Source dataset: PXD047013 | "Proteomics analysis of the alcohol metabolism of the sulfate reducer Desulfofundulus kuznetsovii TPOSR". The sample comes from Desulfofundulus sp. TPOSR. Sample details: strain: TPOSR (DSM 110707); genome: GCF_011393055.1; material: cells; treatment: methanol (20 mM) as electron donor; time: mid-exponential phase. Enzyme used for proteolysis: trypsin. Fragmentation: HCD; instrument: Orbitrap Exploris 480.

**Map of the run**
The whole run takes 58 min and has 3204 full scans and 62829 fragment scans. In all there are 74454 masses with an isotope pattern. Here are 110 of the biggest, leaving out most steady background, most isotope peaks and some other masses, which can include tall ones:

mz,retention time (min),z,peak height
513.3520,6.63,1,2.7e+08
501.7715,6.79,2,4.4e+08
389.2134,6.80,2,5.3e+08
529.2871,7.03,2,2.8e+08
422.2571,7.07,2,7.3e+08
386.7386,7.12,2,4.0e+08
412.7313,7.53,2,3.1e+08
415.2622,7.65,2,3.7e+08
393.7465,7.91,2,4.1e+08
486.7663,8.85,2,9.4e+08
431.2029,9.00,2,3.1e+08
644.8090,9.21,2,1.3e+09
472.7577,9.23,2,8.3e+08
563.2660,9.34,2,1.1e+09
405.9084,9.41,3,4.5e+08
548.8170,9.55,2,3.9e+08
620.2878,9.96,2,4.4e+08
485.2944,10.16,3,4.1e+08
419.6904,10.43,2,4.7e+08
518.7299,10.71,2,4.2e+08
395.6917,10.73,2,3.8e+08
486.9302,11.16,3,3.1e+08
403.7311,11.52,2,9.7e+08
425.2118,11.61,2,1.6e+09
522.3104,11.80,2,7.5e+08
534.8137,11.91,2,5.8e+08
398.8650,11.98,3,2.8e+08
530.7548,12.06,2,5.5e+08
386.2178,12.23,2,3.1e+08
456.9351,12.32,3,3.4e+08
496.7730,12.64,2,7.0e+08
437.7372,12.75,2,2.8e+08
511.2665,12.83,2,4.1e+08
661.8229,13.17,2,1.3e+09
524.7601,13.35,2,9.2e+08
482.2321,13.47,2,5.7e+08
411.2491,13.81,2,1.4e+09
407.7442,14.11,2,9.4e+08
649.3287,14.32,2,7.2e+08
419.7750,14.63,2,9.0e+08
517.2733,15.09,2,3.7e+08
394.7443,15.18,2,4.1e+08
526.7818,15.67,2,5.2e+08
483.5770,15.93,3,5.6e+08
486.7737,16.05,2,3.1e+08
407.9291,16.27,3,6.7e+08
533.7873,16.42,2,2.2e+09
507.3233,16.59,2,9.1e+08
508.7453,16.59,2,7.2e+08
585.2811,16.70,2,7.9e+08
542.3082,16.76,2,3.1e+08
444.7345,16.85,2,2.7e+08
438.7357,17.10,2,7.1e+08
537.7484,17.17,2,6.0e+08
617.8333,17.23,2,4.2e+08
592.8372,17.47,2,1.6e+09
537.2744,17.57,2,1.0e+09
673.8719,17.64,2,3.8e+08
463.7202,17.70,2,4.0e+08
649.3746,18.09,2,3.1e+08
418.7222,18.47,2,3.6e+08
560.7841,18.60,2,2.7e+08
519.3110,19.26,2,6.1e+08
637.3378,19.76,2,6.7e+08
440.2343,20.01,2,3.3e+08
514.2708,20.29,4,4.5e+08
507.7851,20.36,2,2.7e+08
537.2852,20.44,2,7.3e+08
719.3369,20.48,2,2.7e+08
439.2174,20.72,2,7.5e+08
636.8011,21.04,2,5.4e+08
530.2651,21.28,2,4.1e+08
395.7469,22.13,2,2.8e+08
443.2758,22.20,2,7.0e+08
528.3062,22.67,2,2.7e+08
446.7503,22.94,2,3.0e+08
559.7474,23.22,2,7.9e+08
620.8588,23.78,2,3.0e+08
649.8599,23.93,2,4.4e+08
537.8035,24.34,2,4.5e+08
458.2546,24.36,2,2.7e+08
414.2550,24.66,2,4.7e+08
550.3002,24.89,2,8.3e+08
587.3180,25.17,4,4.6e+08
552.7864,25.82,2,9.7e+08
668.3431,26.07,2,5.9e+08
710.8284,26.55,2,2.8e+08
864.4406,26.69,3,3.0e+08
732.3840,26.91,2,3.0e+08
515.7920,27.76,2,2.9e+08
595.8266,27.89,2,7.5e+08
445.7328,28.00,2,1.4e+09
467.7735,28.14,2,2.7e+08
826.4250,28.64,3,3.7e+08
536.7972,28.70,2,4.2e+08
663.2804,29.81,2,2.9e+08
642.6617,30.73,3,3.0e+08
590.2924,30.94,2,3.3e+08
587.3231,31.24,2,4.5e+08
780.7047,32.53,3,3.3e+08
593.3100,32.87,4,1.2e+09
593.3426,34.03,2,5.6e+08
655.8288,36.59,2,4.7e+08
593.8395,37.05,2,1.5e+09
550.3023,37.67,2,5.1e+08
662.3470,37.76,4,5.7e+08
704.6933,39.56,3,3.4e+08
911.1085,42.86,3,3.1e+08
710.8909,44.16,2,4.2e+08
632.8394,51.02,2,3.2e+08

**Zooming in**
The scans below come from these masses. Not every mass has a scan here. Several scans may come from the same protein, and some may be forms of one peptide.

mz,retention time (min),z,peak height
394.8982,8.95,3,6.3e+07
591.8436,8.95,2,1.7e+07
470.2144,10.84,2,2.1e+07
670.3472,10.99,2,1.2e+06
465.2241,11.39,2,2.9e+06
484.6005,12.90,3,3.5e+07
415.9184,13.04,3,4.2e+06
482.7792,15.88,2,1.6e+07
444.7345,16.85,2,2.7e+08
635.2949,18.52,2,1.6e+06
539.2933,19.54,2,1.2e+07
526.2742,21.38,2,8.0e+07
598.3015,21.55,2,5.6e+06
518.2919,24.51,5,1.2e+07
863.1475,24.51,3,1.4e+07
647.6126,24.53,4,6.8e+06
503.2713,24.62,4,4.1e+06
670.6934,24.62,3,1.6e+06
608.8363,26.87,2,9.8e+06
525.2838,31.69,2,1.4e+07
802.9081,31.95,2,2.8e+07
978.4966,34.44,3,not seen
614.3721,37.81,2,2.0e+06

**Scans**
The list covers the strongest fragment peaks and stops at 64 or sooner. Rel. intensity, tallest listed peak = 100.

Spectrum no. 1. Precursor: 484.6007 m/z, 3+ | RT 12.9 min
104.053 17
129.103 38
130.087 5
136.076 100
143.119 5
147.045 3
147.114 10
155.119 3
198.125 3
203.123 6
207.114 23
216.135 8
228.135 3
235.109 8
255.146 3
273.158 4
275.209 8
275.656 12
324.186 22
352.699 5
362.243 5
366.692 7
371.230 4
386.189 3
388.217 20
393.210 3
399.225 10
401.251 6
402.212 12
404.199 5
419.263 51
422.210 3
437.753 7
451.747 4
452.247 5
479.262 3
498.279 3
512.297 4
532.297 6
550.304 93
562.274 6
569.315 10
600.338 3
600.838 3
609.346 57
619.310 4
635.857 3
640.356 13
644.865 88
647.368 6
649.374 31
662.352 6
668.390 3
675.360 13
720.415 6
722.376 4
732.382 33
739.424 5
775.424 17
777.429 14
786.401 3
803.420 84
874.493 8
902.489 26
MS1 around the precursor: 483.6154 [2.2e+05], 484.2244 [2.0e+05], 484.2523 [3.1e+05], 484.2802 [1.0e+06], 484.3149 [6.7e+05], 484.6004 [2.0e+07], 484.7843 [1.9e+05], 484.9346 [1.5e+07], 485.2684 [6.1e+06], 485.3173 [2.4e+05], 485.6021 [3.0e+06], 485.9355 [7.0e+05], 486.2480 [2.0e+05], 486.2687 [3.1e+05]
Assignment: YAGRGGLGAVMGSKK
Conf.: high
Source protein: Aldehyde:ferredoxin oxidoreductase (SAMN02745219_01163, A0A1M6EA57, Desulfofundulus thermosubterraneus)
Matched peaks:
- y1 +K, 147.114
- y2 +K, 275.209
- y3 +S, 362.243
- y4 +G, 419.263
- y5 +M, 550.304
- y5^2, 275.656
- y6 +V, 649.374
- y7 +A, 720.415
- y8 +G, 777.429
- y13^2, 609.346
- y14^2 +A, 644.865
- b2 +YA, 235.109
- b6, 562.274
- b7 +L, 675.360
- b8 +G, 732.382
- b8^2, 366.692
- b9 +A, 803.420
- b9^2, 402.212
- b10 +V, 902.489
- b10^2, 451.747
- y1-H2O, 129.103
- y1-NH3, 130.087
- y4-H2O, 401.251
- y5-H2O, 532.297
- y13-H2O^2, 600.338
- y13-NH3^2, 600.838
- y14-H2O^2, 635.857
- b9-NH3, 786.401
- b9-H2O^2, 393.210
- a2, 207.114
- a7, 647.368
- a9, 775.424
- a10, 874.493
- internal SK-H2O, 198.125
- internal SK, 216.135
- internal GGL, 228.135
- internal GSK-H2O, 255.146
- internal GSK, 273.158
- internal MGSK, 404.199
- imm(M), 104.053
- imm(Y), 136.076

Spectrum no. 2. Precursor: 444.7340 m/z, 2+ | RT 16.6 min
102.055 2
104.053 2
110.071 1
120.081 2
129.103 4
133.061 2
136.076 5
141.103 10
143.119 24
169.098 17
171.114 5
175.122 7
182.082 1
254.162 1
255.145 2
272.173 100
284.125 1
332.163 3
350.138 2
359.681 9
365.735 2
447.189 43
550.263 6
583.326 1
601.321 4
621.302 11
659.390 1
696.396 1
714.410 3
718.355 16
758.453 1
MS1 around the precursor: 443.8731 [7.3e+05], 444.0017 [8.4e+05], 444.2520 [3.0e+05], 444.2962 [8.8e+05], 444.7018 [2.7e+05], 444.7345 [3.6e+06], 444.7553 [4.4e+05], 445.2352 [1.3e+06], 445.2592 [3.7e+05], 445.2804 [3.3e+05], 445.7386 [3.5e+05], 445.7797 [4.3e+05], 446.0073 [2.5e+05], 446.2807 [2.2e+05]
Assignment: GIPAYDPR
Conf.: high
Source protein: Aldehyde:ferredoxin oxidoreductase (SAMN02745219_01163, A0A1M6EA57, Desulfofundulus thermosubterraneus)
Matched peaks:
- y1 +R, 175.122
- y2 +P, 272.173
- y4 +YD, 550.263
- y5 +A, 621.302
- y6 +P, 718.355
- y6^2, 359.681
- b2 +GI, 171.114
- y2-H2O, 254.162
- y2-NH3, 255.145
- a2, 143.119
- internal PA-CO, 141.103
- internal PA, 169.098
- internal PAY, 332.163
- internal AYD, 350.138
- internal PAYD, 447.189
- imm(Y), 136.076

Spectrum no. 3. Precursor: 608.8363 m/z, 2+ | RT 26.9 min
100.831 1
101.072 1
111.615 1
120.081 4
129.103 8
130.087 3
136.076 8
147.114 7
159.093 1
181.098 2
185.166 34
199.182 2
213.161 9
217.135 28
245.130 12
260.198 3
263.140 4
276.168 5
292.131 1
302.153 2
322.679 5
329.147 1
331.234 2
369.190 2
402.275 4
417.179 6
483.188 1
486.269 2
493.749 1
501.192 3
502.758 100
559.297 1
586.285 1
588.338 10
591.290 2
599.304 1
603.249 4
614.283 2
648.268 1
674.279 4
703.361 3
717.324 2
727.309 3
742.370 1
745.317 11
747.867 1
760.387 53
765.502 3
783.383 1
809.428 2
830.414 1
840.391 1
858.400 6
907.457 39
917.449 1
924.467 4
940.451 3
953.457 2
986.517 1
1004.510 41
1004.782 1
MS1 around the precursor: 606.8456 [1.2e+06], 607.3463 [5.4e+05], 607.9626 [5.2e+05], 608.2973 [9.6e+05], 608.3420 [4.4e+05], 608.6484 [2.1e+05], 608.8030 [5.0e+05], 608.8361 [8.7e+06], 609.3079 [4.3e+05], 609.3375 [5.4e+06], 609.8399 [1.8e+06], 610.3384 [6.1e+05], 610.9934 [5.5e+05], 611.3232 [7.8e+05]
Assignment: VIPFGDGEAAIK
Conf.: high
Source protein: Aldehyde:ferredoxin oxidoreductase (SAMN02745219_01163, A0A1M6EA57, Desulfofundulus thermosubterraneus)
Matched peaks:
- y1 +K, 147.114
- y2 +I, 260.198
- y3 +A, 331.234
- y4 +A, 402.275
- y6 +GE, 588.338
- y7 +D, 703.361
- y8 +G, 760.387
- y9 +F, 907.457
- y10 +P, 1004.510
- y10^2, 502.758
- y11^2 +I, 559.297
- b2 +VI, 213.161
- y1-H2O, 129.103
- y1-NH3, 130.087
- y8-H2O, 742.370
- y10-H2O^2, 493.749
- a2, 185.166
- internal PF-CO, 217.135
- internal PF, 245.130
- internal PFG, 302.153
- internal GEAA, 329.147
- internal PFGD, 417.179
- imm(F), 120.081

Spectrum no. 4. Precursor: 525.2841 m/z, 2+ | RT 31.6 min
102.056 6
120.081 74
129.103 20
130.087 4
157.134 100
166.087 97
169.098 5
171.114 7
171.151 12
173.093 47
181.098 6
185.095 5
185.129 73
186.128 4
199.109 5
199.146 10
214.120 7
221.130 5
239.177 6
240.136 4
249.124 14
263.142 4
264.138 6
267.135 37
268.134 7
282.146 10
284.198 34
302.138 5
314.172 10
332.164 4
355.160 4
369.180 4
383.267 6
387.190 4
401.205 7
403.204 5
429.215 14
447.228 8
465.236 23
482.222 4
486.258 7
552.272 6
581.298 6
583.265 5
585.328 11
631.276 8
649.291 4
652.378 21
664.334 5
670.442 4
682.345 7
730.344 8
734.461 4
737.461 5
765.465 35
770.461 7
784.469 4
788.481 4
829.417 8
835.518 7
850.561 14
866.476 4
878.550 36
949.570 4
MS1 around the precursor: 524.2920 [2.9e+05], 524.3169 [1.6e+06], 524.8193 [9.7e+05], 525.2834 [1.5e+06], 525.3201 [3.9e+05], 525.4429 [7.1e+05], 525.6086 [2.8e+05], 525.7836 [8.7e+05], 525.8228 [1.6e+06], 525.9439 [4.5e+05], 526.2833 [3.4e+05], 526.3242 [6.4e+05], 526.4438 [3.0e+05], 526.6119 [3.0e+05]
Assignment: AIVVDSPTTF
Conf.: high
Source protein: Aldehyde:ferredoxin oxidoreductase (SAMN02745219_01163, A0A1M6EA57, Desulfofundulus thermosubterraneus)
Matched peaks:
- y1 +F, 166.087
- y2 +T, 267.135
- y4 +PT, 465.236
- y5 +S, 552.272
- b2 +AI, 185.129
- b3 +V, 284.198
- b4 +V, 383.267
- b6 +DS, 585.328
- y2-H2O, 249.124
- y4-H2O, 447.228
- y6-H2O, 649.291
- a2, 157.134
- internal PT-CO, 171.114
- internal VV-CO, 171.151
- internal PT-H2O, 181.098
- internal SP, 185.095
- internal PT, 199.109
- internal VV, 199.146
- internal VDS, 302.138
- internal VVD, 314.172
- internal SPTT, 387.190
- internal VVDS, 401.205
- imm(F), 120.081

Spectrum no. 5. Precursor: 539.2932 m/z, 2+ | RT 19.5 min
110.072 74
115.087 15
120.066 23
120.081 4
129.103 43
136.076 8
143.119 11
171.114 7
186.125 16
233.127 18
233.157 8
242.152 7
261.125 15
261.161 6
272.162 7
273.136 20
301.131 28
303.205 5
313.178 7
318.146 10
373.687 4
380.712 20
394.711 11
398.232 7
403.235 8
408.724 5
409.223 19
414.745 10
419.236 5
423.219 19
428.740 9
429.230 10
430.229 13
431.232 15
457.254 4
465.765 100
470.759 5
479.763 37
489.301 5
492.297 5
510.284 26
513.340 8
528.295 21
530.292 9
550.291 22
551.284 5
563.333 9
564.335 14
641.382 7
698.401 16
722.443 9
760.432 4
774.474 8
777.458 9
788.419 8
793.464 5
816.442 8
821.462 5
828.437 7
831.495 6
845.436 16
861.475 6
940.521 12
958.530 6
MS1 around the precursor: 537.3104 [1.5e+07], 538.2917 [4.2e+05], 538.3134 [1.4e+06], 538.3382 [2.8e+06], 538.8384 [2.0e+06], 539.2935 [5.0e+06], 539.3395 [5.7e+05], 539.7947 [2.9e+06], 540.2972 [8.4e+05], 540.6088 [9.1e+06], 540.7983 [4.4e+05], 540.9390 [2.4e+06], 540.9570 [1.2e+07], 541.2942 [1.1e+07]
Assignment: HYKVPYGLT
Conf.: high
Source protein: 2Fe-2S iron-sulfur cluster binding domain-containing protein (SAMN02745219_03088, A0A1M6L940, Desulfofundulus thermosubterraneus)
Matched peaks:
- y1 +T, 120.066
- y5, 550.291
- y7 +KV, 777.458
- y8 +Y, 940.521
- y8^2, 470.759
- b2 +HY, 301.131
- b3 +K, 429.230
- b4 +V, 528.295
- b5^2 +P, 313.178
- b6 +Y, 788.419
- b6^2, 394.711
- b7 +G, 845.436
- b7^2, 423.219
- b8 +L, 958.530
- b8^2, 479.763
- y3-H2O, 272.162
- y7-NH3, 760.432
- y7-NH3^2, 380.712
- b4-H2O, 510.284
- a2, 273.136
- parent-H2O^2, 530.292
- internal GL-CO, 143.119
- internal GL, 171.114
- internal PY, 261.125
- internal PYG, 318.146
- internal PYGL, 431.232
- imm(H), 110.072
- imm(Y), 136.076

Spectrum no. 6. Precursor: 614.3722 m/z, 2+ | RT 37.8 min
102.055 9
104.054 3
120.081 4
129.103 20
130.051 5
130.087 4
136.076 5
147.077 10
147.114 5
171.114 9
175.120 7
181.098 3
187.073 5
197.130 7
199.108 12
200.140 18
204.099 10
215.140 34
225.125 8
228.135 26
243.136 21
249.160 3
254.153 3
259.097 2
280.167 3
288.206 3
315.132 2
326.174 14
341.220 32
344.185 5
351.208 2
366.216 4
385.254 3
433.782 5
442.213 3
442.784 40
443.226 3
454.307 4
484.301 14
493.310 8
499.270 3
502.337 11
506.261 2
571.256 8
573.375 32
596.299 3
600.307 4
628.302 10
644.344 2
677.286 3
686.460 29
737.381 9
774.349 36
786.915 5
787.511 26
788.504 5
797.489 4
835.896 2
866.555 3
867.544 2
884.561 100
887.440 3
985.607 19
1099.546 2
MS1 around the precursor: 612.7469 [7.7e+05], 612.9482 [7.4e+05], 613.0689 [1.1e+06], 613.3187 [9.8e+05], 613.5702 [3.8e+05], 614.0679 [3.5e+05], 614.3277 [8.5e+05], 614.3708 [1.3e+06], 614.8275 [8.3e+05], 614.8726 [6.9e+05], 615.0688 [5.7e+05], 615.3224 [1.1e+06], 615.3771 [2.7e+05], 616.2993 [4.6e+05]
Assignment: ELTPTLATLLR
Conf.: high
Source protein: 2Fe-2S iron-sulfur cluster binding domain-containing protein (SAMN02745219_03088, A0A1M6L940, Desulfofundulus thermosubterraneus)
Matched peaks:
- y1 +R, 175.120
- y2 +L, 288.206
- y4 +TL, 502.337
- y5 +A, 573.375
- y6 +L, 686.460
- y7 +T, 787.511
- y8 +P, 884.561
- y8^2, 442.784
- y9 +T, 985.607
- y9^2, 493.310
- b2 +EL, 243.136
- b3 +T, 344.185
- y7-H2O^2, 385.254
- y8-H2O, 866.555
- y8-NH3, 867.544
- y8-H2O^2, 433.782
- y9-H2O^2, 484.301
- b2-H2O, 225.125
- b3-H2O, 326.174
- a1, 102.055
- a2, 215.140
- internal TP-CO, 171.114
- internal TP-H2O, 181.098
- internal TP, 199.108

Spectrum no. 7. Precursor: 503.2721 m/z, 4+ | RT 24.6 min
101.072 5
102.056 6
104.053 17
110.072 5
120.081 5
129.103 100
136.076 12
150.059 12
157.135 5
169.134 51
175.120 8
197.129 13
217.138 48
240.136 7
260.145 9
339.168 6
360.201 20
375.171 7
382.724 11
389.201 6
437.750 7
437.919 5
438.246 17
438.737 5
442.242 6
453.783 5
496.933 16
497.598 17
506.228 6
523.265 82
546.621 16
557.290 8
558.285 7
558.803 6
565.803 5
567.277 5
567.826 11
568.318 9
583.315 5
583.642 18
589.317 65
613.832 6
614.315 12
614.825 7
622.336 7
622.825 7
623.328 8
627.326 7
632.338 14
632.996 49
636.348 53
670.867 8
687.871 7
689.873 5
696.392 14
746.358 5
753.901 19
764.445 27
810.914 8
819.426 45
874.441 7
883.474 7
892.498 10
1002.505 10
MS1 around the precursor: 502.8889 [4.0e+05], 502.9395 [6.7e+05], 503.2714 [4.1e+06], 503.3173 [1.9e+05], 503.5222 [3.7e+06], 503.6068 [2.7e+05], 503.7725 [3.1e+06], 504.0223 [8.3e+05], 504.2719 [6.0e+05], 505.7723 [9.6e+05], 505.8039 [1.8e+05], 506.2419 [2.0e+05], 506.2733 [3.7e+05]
Assignment: LMKMDKEELQKLYNAR
Conf.: high
Source protein: 2Fe-2S iron-sulfur cluster binding domain-containing protein (SAMN02745219_03088, A0A1M6L940, Desulfofundulus thermosubterraneus)
Matched peaks:
- y1 +R, 175.120
- y3 +NA, 360.201
- y4 +Y, 523.265
- y5 +L, 636.348
- y6 +K, 764.445
- y6^2, 382.724
- y7 +Q, 892.498
- y9^2 +EL, 567.826
- y10^2 +E, 632.338
- y11^2 +K, 696.392
- y12^2 +D, 753.901
- y13^2 +M, 819.426
- y13^3, 546.621
- y14^2 +K, 883.474
- y14^3, 589.317
- y14^4, 442.242
- y15^3 +M, 632.996
- b11^2, 687.871
- y7-NH3^2, 438.246
- y10-H2O^2, 623.328
- y13-NH3^2, 810.914
- b14-NH3^2, 874.441
- a2, 217.138
- internal MK, 260.145
- internal KMD, 375.171
- imm(Q), 101.072
- imm(E), 102.056
- imm(M), 104.053
- imm(Y), 136.076

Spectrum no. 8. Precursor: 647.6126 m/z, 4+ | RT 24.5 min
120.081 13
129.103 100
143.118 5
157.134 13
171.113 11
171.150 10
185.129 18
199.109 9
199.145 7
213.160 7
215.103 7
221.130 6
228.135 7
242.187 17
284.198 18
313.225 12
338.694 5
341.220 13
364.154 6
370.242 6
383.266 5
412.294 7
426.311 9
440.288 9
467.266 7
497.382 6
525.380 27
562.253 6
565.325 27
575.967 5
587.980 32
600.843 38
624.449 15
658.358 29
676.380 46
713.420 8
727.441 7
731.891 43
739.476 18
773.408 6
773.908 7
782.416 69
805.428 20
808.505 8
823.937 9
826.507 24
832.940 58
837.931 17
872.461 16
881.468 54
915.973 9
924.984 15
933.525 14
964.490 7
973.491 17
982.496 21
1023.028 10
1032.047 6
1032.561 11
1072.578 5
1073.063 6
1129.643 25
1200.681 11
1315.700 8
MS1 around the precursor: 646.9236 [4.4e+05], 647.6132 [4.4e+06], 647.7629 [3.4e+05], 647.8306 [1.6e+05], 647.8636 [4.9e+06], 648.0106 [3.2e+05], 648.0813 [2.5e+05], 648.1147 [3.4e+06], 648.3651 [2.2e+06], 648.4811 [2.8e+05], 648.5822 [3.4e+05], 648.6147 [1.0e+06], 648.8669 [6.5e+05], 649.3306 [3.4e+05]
Assignment: IKAIVVDSPTTFDAPVKEPERFK
Conf.: high
Source protein: Aldehyde:ferredoxin oxidoreductase (SAMN02745219_01163, A0A1M6EA57, Desulfofundulus thermosubterraneus)
Matched peaks:
- y5, 676.380
- y5^2, 338.694
- y6 +E, 805.428
- y7 +K, 933.525
- y7^2, 467.266
- y9 +PV, 1129.643
- y9^2, 565.325
- y10 +A, 1200.681
- y10^2, 600.843
- y11 +D, 1315.700
- y11^2, 658.358
- y12^2 +F, 731.891
- y13^2 +T, 782.416
- y14^2 +T, 832.940
- y15^2 +P, 881.468
- y15^3, 587.980
- y16^2 +S, 924.984
- y17^2 +D, 982.496
- b2 +IK, 242.187
- b3 +A, 313.225
- b4 +I, 426.311
- b5 +V, 525.380
- b6 +V, 624.449
- b7 +D, 739.476
- b7^2, 370.242
- b8 +S, 826.507
- y1-H2O, 129.103
- y13-H2O^2, 773.408
- y13-NH3^2, 773.908
- y14-H2O^2, 823.937
- y15-H2O^2, 872.461
- y16-H2O^2, 915.973
- y17-H2O^2, 973.491
- y18-H2O^2, 1023.028
- b8-H2O, 808.505
- a5, 497.382
- internal AI-CO, 157.134
- internal PT-CO, 171.113
- internal VV-CO, 171.150
- internal AI, 185.129
- internal PT, 199.109
- internal VV, 199.145
- internal IV, 213.160
- internal VD, 215.103
- internal AIV, 284.198
- internal TFD, 364.154
- internal AIVV, 383.266
- internal KAIV, 412.294
- internal PTTFD, 562.253
- imm(F), 120.081

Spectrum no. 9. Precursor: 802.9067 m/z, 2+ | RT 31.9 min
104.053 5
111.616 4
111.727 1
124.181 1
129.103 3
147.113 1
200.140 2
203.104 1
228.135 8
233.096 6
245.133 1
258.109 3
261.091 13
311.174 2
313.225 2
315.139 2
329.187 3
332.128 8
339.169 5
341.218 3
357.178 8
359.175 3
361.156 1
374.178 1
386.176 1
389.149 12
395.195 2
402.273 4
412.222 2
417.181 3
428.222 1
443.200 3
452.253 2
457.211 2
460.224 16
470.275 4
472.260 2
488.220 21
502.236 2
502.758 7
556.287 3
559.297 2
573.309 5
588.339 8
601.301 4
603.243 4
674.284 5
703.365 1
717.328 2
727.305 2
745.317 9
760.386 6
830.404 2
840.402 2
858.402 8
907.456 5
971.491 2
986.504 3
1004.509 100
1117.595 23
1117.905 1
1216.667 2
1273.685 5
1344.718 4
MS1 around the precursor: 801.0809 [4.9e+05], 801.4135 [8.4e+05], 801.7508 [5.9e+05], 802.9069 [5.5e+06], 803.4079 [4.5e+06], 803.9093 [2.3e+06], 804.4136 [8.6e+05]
Relative to scan 3, the neutral mass is about 388.14 Da heavier. Shared peaks include that scan's y4, y6, y7, y8, y9, y10, y10^2 and y11^2. Moved by the same mass: that scan's b2 to 601.301 (b6 here).
Assignment: MEAGVIPFGDGEAAIK
Conf.: high
Source protein: Aldehyde:ferredoxin oxidoreductase (SAMN02745219_01163, A0A1M6EA57, Desulfofundulus thermosubterraneus)
Matched peaks:
- y1 +K, 147.113
- y4 +AAI, 402.273
- y6 +GE, 588.339
- y7 +D, 703.365
- y8 +G, 760.386
- y9 +F, 907.456
- y10 +P, 1004.509
- y10^2, 502.758
- y11 +I, 1117.595
- y11^2, 559.297
- y12 +V, 1216.667
- y13 +G, 1273.685
- y14 +A, 1344.718
- b2 +ME, 261.091
- b3 +A, 332.128
- b4 +G, 389.149
- b5 +V, 488.220
- b6 +I, 601.301
- y1-H2O, 129.103
- y3-H2O, 313.225
- y10-H2O, 986.504
- a2, 233.096
- a4, 361.156
- a5, 460.224
- a6, 573.309
- internal AGV, 228.135
- internal EAG, 258.109
- internal AGVI, 341.218
- internal EAGV, 357.178
- internal PFGD, 417.181
- internal PFGDGE, 603.243
- imm(M), 104.053

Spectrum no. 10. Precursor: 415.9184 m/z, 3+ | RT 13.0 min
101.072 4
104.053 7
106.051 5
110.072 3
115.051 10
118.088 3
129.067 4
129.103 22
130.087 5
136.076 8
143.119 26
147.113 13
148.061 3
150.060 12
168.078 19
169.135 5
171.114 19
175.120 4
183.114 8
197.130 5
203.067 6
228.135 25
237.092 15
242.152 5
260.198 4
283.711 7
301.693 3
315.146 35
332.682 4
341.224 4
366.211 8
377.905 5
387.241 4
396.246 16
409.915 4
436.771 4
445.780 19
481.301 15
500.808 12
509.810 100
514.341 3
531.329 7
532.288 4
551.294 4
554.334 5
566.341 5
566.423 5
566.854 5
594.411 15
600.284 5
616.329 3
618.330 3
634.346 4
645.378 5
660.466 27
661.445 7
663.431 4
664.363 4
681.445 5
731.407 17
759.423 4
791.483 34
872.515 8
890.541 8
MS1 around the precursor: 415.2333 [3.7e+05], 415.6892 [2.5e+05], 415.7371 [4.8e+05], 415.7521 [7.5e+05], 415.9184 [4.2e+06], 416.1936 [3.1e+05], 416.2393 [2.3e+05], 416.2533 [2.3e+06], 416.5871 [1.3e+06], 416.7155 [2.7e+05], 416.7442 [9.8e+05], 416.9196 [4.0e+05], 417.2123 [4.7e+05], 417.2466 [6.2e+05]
Assignment: GGLGAVMGSKKIK
Conf.: high
Source protein: Aldehyde:ferredoxin oxidoreductase (SAMN02745219_01163, A0A1M6EA57, Desulfofundulus thermosubterraneus)
Matched peaks:
- y1 +K, 147.113
- y2 +I, 260.198
- y7, 791.483
- y7^2, 396.246
- y8^2 +V, 445.780
- y9^2 +A, 481.301
- y10^2 +G, 509.810
- y11^3 +L, 377.905
- b2 +GG, 115.051
- b3 +L, 228.135
- y1-H2O, 129.103
- y1-NH3, 130.087
- y7-H2O^2, 387.241
- y8-H2O^2, 436.771
- y10-H2O^2, 500.808
- parent-H2O^3, 409.915
- internal GA-CO, 101.072
- internal GA, 129.067
- internal GL-CO, 143.119
- internal GL, 171.114
- internal LGA, 242.152
- imm(M), 104.053

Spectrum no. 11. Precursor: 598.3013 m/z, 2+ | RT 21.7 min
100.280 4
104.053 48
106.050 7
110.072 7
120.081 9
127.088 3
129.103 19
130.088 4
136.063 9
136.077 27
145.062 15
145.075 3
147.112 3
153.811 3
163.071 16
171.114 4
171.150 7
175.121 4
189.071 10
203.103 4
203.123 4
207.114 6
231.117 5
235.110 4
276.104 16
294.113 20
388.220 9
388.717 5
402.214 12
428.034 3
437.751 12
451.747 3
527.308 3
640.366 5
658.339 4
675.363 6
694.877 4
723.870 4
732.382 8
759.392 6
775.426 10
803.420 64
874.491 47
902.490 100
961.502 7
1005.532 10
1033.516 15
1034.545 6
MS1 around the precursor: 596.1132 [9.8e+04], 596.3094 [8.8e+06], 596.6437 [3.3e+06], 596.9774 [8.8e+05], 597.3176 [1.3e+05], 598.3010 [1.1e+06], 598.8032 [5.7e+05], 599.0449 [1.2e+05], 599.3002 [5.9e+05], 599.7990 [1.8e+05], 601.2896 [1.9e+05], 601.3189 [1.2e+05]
Compared with scan 1, the neutral mass is about 256.19 Da lighter. The peaks in common include that scan's b2, b7, b8, b9, b9^2, b10 and b10^2. Shifted by that mass: that scan's y3 to 106.050 (y1 here), y4 to 163.071 (y2 here), y5 to 294.113 (y3 here).
Assignment: YAGRGGLGAVMGS
Conf.: high
Source protein: Aldehyde:ferredoxin oxidoreductase (SAMN02745219_01163, A0A1M6EA57, Desulfofundulus thermosubterraneus)
Matched peaks:
- y1 +S, 106.050
- y2 +G, 163.071
- y3 +M, 294.113
- y11, 961.502
- b2 +YA, 235.110
- b7, 675.363
- b8 +G, 732.382
- b9 +A, 803.420
- b9^2, 402.214
- b10 +V, 902.490
- b10^2, 451.747
- b11 +M, 1033.516
- y2-H2O, 145.062
- y3-H2O, 276.104
- b7-NH3, 658.339
- a2, 207.114
- a9, 775.426
- a10, 874.491
- a11, 1005.532
- internal GL, 171.114
- internal MG, 189.071
- internal VM-CO, 203.123
- internal VM, 231.117
- imm(M), 104.053
- imm(Y), 136.077

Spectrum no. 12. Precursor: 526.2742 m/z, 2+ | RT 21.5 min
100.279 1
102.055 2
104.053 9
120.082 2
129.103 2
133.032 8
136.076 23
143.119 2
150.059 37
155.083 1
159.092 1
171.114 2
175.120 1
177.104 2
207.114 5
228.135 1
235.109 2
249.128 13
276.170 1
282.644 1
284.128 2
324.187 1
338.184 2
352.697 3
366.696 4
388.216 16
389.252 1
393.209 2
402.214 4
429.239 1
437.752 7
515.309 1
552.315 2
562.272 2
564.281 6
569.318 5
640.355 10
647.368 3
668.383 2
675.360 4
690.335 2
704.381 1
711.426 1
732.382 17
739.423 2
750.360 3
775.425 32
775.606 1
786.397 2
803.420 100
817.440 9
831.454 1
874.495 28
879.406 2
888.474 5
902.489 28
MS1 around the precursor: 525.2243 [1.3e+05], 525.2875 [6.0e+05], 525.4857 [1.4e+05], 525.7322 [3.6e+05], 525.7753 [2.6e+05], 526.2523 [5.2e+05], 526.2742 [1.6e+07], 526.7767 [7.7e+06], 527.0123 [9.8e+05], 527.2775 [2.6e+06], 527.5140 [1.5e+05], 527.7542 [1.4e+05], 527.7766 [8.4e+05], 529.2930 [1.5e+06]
Relative to scan 11, the neutral mass is about 144.05 Da lighter. Recurring here: scan 11's b2, b7, b8, b9, b9^2 and b10. Shifted by that mass: scan 11's y3 to 150.059 (y1 here), y11 to 817.440 (y9 here).
Assignment: YAGRGGLGAVM
Conf.: high
Source protein: Aldehyde:ferredoxin oxidoreductase (SAMN02745219_01163, A0A1M6EA57, Desulfofundulus thermosubterraneus)
Matched peaks:
- y1 +M, 150.059
- y2 +V, 249.128
- y9, 817.440
- y10 +A, 888.474
- b2 +YA, 235.109
- b6, 562.272
- b7 +L, 675.360
- b7^2, 338.184
- b8 +G, 732.382
- b8^2, 366.696
- b9 +A, 803.420
- b9^2, 402.214
- b10 +V, 902.489
- b9-NH3, 786.397
- b9-H2O^2, 393.209
- a2, 207.114
- a7, 647.368
- a9, 775.425
- a10, 874.495
- internal GL-CO, 143.119
- internal GL, 171.114
- internal GGL, 228.135
- imm(M), 104.053
- imm(Y), 136.076

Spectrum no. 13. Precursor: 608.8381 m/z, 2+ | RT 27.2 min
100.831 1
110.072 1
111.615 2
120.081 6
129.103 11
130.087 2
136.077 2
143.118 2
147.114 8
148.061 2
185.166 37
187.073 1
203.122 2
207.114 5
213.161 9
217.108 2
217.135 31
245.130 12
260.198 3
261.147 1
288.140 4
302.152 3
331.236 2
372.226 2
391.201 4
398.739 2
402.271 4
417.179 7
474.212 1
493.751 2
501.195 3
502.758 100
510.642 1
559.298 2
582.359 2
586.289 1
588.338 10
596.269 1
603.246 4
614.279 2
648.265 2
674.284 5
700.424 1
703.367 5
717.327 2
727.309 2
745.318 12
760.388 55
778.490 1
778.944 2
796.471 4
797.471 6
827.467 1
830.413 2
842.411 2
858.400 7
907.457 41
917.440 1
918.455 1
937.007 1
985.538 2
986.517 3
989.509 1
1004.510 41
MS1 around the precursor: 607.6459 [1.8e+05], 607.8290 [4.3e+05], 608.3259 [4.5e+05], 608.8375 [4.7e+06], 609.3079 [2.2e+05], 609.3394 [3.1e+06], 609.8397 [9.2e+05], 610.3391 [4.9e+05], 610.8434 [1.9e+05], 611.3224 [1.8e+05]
The same precursor as scan 3 and at about the same time. The peaks in common include that scan's y4, y6, y7, y8, y9, y10, y10^2 and y11^2.
Assignment: VIPFGDGEAAIK
Conf.: high
Source protein: Aldehyde:ferredoxin oxidoreductase (SAMN02745219_01163, A0A1M6EA57, Desulfofundulus thermosubterraneus)
Matched peaks:
- y1 +K, 147.114
- y2 +I, 260.198
- y3 +A, 331.236
- y4 +A, 402.271
- y6 +GE, 588.338
- y7 +D, 703.367
- y8 +G, 760.388
- y9 +F, 907.457
- y10 +P, 1004.510
- y10^2, 502.758
- y11^2 +I, 559.298
- b2 +VI, 213.161
- y1-H2O, 129.103
- y1-NH3, 130.087
- y10-H2O^2, 493.751
- a2, 185.166
- internal GE, 187.073
- internal PF-CO, 217.135
- internal PF, 245.130
- internal PFG, 302.152
- internal PFGD, 417.179
- internal PFGDGE, 603.246
- imm(F), 120.081

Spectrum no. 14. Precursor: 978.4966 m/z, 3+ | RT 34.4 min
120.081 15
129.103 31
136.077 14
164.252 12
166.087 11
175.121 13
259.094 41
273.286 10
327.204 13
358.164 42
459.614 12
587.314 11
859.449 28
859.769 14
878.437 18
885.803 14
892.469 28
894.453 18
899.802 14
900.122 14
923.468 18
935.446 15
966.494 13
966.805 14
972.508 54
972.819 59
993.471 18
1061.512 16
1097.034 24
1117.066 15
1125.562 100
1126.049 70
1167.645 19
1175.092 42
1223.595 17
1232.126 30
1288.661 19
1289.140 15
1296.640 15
Assignment: no confident match

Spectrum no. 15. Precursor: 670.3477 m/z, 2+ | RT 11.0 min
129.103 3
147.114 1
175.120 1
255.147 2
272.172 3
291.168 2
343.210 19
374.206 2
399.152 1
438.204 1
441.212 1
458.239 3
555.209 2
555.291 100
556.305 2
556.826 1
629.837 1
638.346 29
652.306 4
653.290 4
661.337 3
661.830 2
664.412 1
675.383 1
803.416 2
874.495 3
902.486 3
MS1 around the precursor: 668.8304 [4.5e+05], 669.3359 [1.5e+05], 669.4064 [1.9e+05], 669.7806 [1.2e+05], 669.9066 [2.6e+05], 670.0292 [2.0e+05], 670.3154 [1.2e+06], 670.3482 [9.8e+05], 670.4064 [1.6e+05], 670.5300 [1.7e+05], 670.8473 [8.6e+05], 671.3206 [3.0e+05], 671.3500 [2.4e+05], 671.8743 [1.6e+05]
Compared with scan 1, the neutral mass is about 112.10 Da lighter. The peaks in common include scan 1's b9, b10 and y1. Moved by the same mass: that scan's y5 to 438.204 (y4 here).
Assignment: YAGRGGLGAVM(+15.99)GSK
Conf.: fairly high
Source protein: Aldehyde:ferredoxin oxidoreductase (SAMN02745219_01163, A0A1M6EA57, Desulfofundulus thermosubterraneus)
Matched peaks:
- y1 +K, 147.114
- y3 +GS, 291.168
- y4 +M(+15.99), 438.204
- b9, 803.416
- b10 +V, 902.486
- y1-H2O, 129.103
- y4-CH4SO, 374.206
- a10, 874.495
- parent-CH4SO^2, 638.346
- parent-H2O^2, 661.337
- parent-NH3^2, 661.830

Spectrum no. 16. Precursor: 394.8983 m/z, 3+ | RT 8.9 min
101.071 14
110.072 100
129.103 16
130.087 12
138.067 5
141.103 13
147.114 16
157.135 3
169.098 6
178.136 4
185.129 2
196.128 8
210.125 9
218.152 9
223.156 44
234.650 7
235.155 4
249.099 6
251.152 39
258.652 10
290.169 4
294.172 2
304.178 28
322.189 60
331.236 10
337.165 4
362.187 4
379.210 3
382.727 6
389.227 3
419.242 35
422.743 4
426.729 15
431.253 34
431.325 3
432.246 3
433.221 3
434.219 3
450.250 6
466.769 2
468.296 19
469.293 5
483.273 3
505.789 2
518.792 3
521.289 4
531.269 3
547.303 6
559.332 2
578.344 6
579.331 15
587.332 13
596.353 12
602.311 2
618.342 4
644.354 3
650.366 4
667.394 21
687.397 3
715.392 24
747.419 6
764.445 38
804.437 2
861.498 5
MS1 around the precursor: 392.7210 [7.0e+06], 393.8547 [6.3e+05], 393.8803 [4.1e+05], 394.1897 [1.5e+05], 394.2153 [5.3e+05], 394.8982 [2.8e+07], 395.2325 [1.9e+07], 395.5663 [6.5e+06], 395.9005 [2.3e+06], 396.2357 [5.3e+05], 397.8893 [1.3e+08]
Assignment: HIAPPAQHLAK
Conf.: high
Source protein: 2Fe-2S iron-sulfur cluster binding domain-containing protein (SAMN02745219_03088, A0A1M6L940, Desulfofundulus thermosubterraneus)
Matched peaks:
- y1 +K, 147.114
- y2 +A, 218.152
- y3 +L, 331.236
- y4 +H, 468.296
- y4^2, 234.650
- y5 +Q, 596.353
- y6 +A, 667.394
- y7 +P, 764.445
- y7^2, 382.727
- y8 +P, 861.498
- y8^2, 431.253
- y9^2 +A, 466.769
- b2 +HI, 251.152
- b3 +A, 322.189
- b4 +P, 419.242
- b4^2, 210.125
- b5^2 +P, 258.652
- b6 +A, 587.332
- b6^2, 294.172
- b7 +Q, 715.392
- b8^2 +H, 426.729
- b9^2 +L, 483.273
- b10^2 +A, 518.792
- y1-H2O, 129.103
- y1-NH3, 130.087
- y5-NH3, 579.331
- y5-NH3^2, 290.169
- y6-NH3, 650.366
- y7-NH3, 747.419
- y8-NH3^2, 422.743
- b3-H2O, 304.178
- a2, 223.156
- a7, 687.397
- parent-NH3^3, 389.227
- internal AP-CO, 141.103
- internal IA-CO, 157.135
- internal AP, 169.098
- internal IA, 185.129
- internal AQH, 337.165
- internal QHL, 379.210
- internal PAQH, 434.219
- internal AQHL, 450.250
- internal PPAQH, 531.269
- internal PAQHL, 547.303
- internal PAQHLA, 618.342
- internal PPAQHL, 644.354
- imm(Q), 101.071
- imm(H), 110.072

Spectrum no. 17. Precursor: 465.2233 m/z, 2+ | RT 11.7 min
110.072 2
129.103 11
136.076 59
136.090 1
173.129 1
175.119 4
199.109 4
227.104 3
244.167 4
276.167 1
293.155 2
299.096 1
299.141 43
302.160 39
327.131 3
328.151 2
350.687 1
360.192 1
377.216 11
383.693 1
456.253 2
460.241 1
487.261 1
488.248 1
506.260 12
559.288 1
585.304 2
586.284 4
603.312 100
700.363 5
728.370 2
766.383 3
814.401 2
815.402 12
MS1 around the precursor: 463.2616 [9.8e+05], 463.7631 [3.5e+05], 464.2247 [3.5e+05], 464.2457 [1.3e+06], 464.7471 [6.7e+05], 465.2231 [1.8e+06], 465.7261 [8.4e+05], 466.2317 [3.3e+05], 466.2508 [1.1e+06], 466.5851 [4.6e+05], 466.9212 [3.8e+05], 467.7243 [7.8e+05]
Assignment: YYPETTR
Conf.: high
Source protein: 2Fe-2S iron-sulfur cluster binding domain-containing protein (SAMN02745219_03088, A0A1M6L940, Desulfofundulus thermosubterraneus)
Matched peaks:
- y1 +R, 175.119
- y2 +T, 276.167
- y3 +T, 377.216
- y4 +E, 506.260
- y5 +P, 603.312
- y5^2, 302.160
- y6 +Y, 766.383
- y6^2, 383.693
- b2 +YY, 327.131
- y3-NH3, 360.192
- y4-H2O, 488.248
- y5-H2O, 585.304
- y5-NH3, 586.284
- y5-H2O^2, 293.155
- a2, 299.141
- internal PE-CO, 199.109
- internal PE, 227.104
- internal PET, 328.151
- imm(Y), 136.076

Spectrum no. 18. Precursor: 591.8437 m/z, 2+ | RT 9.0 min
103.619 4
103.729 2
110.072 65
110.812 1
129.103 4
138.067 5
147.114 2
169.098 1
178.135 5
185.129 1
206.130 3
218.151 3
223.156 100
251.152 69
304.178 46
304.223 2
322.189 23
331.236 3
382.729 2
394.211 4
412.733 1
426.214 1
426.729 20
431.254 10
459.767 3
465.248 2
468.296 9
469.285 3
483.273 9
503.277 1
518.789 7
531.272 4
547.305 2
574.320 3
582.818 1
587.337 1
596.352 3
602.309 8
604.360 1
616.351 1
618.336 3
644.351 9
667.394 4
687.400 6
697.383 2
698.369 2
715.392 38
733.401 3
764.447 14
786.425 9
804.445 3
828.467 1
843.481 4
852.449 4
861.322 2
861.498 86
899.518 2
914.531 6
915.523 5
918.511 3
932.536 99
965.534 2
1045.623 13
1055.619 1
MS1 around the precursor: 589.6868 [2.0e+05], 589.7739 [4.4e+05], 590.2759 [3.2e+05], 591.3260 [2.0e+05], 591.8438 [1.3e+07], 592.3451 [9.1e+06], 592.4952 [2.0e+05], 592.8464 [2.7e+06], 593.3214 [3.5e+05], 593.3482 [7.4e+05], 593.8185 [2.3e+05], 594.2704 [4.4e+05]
Same neutral mass as scan 16, at another charge and at about the same time. The peaks in common include that scan's y3, y4, y5, y6, y7, y7^2, y8 and y8^2.
Assignment: HIAPPAQHLAK
Conf.: high
Source protein: 2Fe-2S iron-sulfur cluster binding domain-containing protein (SAMN02745219_03088, A0A1M6L940, Desulfofundulus thermosubterraneus)
Matched peaks:
- y1 +K, 147.114
- y2 +A, 218.151
- y3 +L, 331.236
- y4 +H, 468.296
- y5 +Q, 596.352
- y6 +A, 667.394
- y7 +P, 764.447
- y7^2, 382.729
- y8 +P, 861.498
- y8^2, 431.254
- y9 +A, 932.536
- y10 +I, 1045.623
- b2 +HI, 251.152
- b3 +A, 322.189
- b6 +PPA, 587.337
- b7 +Q, 715.392
- b8 +H, 852.449
- b8^2, 426.729
- b9 +L, 965.534
- b9^2, 483.273
- b10^2 +A, 518.789
- y1-H2O, 129.103
- b3-H2O, 304.178
- b7-H2O, 697.383
- b7-NH3, 698.369
- a2, 223.156
- a7, 687.400
- internal AP, 169.098
- internal IA, 185.129
- internal PPAQ, 394.211
- internal PPAQH, 531.272
- internal PAQHL, 547.305
- internal PAQHLA, 618.336
- internal PPAQHL, 644.351
- imm(H), 110.072

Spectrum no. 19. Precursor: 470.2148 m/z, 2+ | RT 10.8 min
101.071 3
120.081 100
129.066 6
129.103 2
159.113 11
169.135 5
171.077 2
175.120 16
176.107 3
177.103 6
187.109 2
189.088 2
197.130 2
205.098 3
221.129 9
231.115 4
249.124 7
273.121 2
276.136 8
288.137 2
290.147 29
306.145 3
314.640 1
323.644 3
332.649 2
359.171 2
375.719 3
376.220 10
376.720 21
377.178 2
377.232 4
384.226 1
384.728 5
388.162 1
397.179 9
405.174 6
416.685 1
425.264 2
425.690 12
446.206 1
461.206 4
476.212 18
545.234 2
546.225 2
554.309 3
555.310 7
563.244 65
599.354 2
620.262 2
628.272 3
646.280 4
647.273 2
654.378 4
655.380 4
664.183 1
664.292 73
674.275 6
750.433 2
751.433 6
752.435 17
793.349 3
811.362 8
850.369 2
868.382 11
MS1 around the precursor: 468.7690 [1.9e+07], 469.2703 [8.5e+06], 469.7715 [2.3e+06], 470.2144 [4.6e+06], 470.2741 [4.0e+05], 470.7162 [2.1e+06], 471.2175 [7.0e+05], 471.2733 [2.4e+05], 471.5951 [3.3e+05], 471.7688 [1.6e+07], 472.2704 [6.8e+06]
Assignment: AGFTSADDR
Conf.: high
Source protein: Aldehyde:ferredoxin oxidoreductase (SAMN02745219_01163, A0A1M6EA57, Desulfofundulus thermosubterraneus)
Matched peaks:
- y1 +R, 175.120
- y2 +D, 290.147
- y3 +D, 405.174
- y4 +A, 476.212
- y5 +S, 563.244
- y6 +T, 664.292
- y6^2, 332.649
- y7 +F, 811.362
- y8 +G, 868.382
- b2 +AG, 129.066
- b3 +F, 276.136
- y2-NH3, 273.121
- y5-H2O, 545.234
- y6-H2O, 646.280
- y6-H2O^2, 323.644
- y7-H2O, 793.349
- y7-H2O^2, 397.179
- y8-H2O, 850.369
- y8-H2O^2, 425.690
- b4-H2O, 359.171
- b5-H2O, 446.206
- a2, 101.071
- parent-H2O^2, 461.206
- internal TS-H2O, 171.077
- internal GF-CO, 177.103
- internal TS, 189.088
- internal GF, 205.098
- internal FT-CO, 221.129
- internal FT-H2O, 231.115
- internal FT, 249.124
- internal GFT-H2O, 288.137
- internal GFT, 306.145
- imm(F), 120.081

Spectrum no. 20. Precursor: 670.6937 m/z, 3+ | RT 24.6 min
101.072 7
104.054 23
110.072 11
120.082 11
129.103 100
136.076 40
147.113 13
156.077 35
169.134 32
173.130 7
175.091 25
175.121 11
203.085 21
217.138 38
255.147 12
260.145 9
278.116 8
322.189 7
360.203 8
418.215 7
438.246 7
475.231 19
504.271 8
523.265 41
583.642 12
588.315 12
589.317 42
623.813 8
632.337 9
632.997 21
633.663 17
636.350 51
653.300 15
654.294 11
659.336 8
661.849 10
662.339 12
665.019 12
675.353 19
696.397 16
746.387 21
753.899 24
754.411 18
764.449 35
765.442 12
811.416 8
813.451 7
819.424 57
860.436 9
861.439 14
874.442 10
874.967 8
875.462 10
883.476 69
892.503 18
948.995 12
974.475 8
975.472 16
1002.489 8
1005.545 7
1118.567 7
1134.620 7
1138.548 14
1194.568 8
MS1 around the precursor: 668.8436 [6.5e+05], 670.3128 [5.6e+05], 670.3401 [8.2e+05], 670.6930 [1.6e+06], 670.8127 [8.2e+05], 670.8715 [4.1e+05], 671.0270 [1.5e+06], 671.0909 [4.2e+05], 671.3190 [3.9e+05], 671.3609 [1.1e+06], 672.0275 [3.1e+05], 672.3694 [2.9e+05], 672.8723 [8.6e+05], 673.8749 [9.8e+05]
Same neutral mass as scan 7, at another charge and at about the same time. Shared peaks include scan 7's y7, y10^2, y11^2, y12^2, y13^2, y14^2, y14^3 and y15^3.
Assignment: LMKMDKEELQKLYNAR
Conf.: high
Source protein: 2Fe-2S iron-sulfur cluster binding domain-containing protein (SAMN02745219_03088, A0A1M6L940, Desulfofundulus thermosubterraneus)
Matched peaks:
- y1 +R, 175.121
- y3 +NA, 360.203
- y4 +Y, 523.265
- y5 +L, 636.350
- y6 +K, 764.449
- y7 +Q, 892.503
- y9 +EL, 1134.620
- y10^2 +E, 632.337
- y11^2 +K, 696.397
- y12^2 +D, 753.899
- y13^2 +M, 819.424
- y14^2 +K, 883.476
- y14^3, 589.317
- y15^2 +M, 948.995
- y15^3, 632.997
- b4, 504.271
- b9, 1118.567
- b10^2 +Q, 623.813
- y7-NH3, 875.462
- y7-NH3^2, 438.246
- y14-NH3^2, 874.967
- b14-NH3^2, 874.442
- a2, 217.138
- parent-NH3^3, 665.019
- internal MK, 260.145
- internal YN, 278.116
- imm(Q), 101.072
- imm(M), 104.054
- imm(Y), 136.076

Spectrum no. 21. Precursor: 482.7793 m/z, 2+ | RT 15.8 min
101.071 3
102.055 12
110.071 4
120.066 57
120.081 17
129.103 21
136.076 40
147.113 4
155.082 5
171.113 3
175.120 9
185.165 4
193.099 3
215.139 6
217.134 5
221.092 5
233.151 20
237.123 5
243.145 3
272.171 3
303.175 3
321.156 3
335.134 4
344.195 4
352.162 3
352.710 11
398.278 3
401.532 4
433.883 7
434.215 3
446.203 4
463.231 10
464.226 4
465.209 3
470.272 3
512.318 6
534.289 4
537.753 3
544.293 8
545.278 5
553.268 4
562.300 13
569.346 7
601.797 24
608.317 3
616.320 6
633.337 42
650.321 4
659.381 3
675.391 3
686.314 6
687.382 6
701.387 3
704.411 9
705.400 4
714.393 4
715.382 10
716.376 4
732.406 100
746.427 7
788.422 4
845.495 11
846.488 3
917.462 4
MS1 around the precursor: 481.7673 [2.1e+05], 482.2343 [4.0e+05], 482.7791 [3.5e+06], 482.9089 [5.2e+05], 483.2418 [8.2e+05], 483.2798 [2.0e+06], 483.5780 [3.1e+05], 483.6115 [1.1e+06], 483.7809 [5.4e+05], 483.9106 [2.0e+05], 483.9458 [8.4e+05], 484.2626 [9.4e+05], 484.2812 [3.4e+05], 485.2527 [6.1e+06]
Assignment: YGNKVAVIT
Conf.: high
Source protein: Aldehyde:ferredoxin oxidoreductase (SAMN02745219_01163, A0A1M6EA57, Desulfofundulus thermosubterraneus)
Matched peaks:
- y1 +T, 120.066
- y2 +I, 233.151
- b2 +YG, 221.092
- b3 +N, 335.134
- b4 +K, 463.231
- b5 +V, 562.300
- b6 +A, 633.337
- b7 +V, 732.406
- b8 +I, 845.495
- y1-H2O, 102.055
- y2-H2O, 215.139
- b4-NH3, 446.203
- b5-H2O, 544.293
- b5-NH3, 545.278
- b7-H2O, 714.393
- b7-NH3, 715.382
- a2, 193.099
- a7, 704.411
- internal VA, 171.113
- internal NK, 243.145
- internal KVAV, 398.278
- imm(Y), 136.076

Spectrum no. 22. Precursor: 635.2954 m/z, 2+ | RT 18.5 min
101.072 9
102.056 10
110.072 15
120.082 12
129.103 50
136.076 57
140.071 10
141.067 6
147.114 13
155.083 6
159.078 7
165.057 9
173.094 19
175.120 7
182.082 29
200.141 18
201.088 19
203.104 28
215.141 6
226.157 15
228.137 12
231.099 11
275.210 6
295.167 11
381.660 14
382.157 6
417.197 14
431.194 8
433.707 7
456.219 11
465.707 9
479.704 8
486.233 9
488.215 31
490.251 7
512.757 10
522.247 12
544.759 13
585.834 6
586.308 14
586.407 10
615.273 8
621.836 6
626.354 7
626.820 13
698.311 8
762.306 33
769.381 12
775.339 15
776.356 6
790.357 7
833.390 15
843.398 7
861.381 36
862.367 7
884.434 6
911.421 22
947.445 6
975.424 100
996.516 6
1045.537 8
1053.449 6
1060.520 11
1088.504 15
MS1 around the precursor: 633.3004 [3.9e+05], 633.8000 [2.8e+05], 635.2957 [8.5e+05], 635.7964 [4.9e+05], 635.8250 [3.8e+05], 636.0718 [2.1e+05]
Assignment: AEEREM(+15.99)VNIY
Conf.: high
Source protein: 2Fe-2S iron-sulfur cluster binding domain-containing protein (SAMN02745219_03088, A0A1M6L940, Desulfofundulus thermosubterraneus)
Matched peaks:
- y1 +Y, 182.082
- y2 +I, 295.167
- b2 +AE, 201.088
- b4 +ER, 486.233
- b5 +E, 615.273
- b6 +M(+15.99), 762.306
- b6^2, 381.660
- b7 +V, 861.381
- b7^2, 431.194
- b8 +N, 975.424
- b8^2, 488.215
- b9 +I, 1088.504
- b9^2, 544.759
- b6-CH4SO, 698.311
- b8-CH4SO, 911.421
- b8-NH3^2, 479.704
- a2, 173.094
- a7, 833.390
- a9, 1060.520
- internal NI-CO, 200.141
- internal NI, 228.137
- imm(E), 102.056
- imm(Y), 136.076

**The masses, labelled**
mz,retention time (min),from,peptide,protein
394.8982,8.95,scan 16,HIAPPAQHLAK,2Fe-2S iron-sulfur cluster binding domain-containing protein (A0A1M6L940)
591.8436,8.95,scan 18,HIAPPAQHLAK,2Fe-2S iron-sulfur cluster binding domain-containing protein (A0A1M6L940)
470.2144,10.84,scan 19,AGFTSADDR,Aldehyde:ferredoxin oxidoreductase (A0A1M6EA57)
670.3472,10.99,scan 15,YAGRGGLGAVM(+15.99)GSK,Aldehyde:ferredoxin oxidoreductase (A0A1M6EA57)
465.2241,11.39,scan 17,YYPETTR,2Fe-2S iron-sulfur cluster binding domain-containing protein (A0A1M6L940)
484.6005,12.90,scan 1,YAGRGGLGAVMGSKK,Aldehyde:ferredoxin oxidoreductase (A0A1M6EA57)
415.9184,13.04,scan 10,GGLGAVMGSKKIK,Aldehyde:ferredoxin oxidoreductase (A0A1M6EA57)
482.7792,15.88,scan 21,YGNKVAVIT,Aldehyde:ferredoxin oxidoreductase (A0A1M6EA57)
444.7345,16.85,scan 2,GIPAYDPR,Aldehyde:ferredoxin oxidoreductase (A0A1M6EA57)
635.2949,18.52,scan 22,AEEREM(+15.99)VNIY,2Fe-2S iron-sulfur cluster binding domain-containing protein (A0A1M6L940)
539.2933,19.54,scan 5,HYKVPYGLT,2Fe-2S iron-sulfur cluster binding domain-containing protein (A0A1M6L940)
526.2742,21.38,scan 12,YAGRGGLGAVM,Aldehyde:ferredoxin oxidoreductase (A0A1M6EA57)
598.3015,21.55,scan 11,YAGRGGLGAVMGS,Aldehyde:ferredoxin oxidoreductase (A0A1M6EA57)
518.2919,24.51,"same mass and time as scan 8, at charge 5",IKAIVVDSPTTFDAPVKEPERFK,Aldehyde:ferredoxin oxidoreductase (A0A1M6EA57)
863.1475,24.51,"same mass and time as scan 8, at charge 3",IKAIVVDSPTTFDAPVKEPERFK,Aldehyde:ferredoxin oxidoreductase (A0A1M6EA57)
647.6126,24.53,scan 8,IKAIVVDSPTTFDAPVKEPERFK,Aldehyde:ferredoxin oxidoreductase (A0A1M6EA57)
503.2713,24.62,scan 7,LMKMDKEELQKLYNAR,2Fe-2S iron-sulfur cluster binding domain-containing protein (A0A1M6L940)
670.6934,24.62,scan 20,LMKMDKEELQKLYNAR,2Fe-2S iron-sulfur cluster binding domain-containing protein (A0A1M6L940)
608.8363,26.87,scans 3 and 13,VIPFGDGEAAIK,Aldehyde:ferredoxin oxidoreductase (A0A1M6EA57)
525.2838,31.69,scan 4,AIVVDSPTTF,Aldehyde:ferredoxin oxidoreductase (A0A1M6EA57)
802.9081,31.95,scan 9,MEAGVIPFGDGEAAIK,Aldehyde:ferredoxin oxidoreductase (A0A1M6EA57)
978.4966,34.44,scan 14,not assigned,-
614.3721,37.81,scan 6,ELTPTLATLLR,2Fe-2S iron-sulfur cluster binding domain-containing protein (A0A1M6L940)

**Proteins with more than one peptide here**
- Scans 1, 2, 3, 4, 8, 9, 10, 11, 12, 13, 15, 19 and 21: 12 peptides of Aldehyde:ferredoxin oxidoreductase (SAMN02745219_01163, A0A1M6EA57, Desulfofundulus thermosubterraneus). These scans cover residues 150-158, 184-221, 363-378, 416-423 and 538-546 of its 576 residues.
- Scans 5, 6, 7, 16, 17, 18, 20 and 22: 6 peptides of 2Fe-2S iron-sulfur cluster binding domain-containing protein (SAMN02745219_03088, A0A1M6L940, Desulfofundulus thermosubterraneus). These scans cover residues 2-11, 16-24, 95-112, 181-191 and 208-223 of its 227 residues.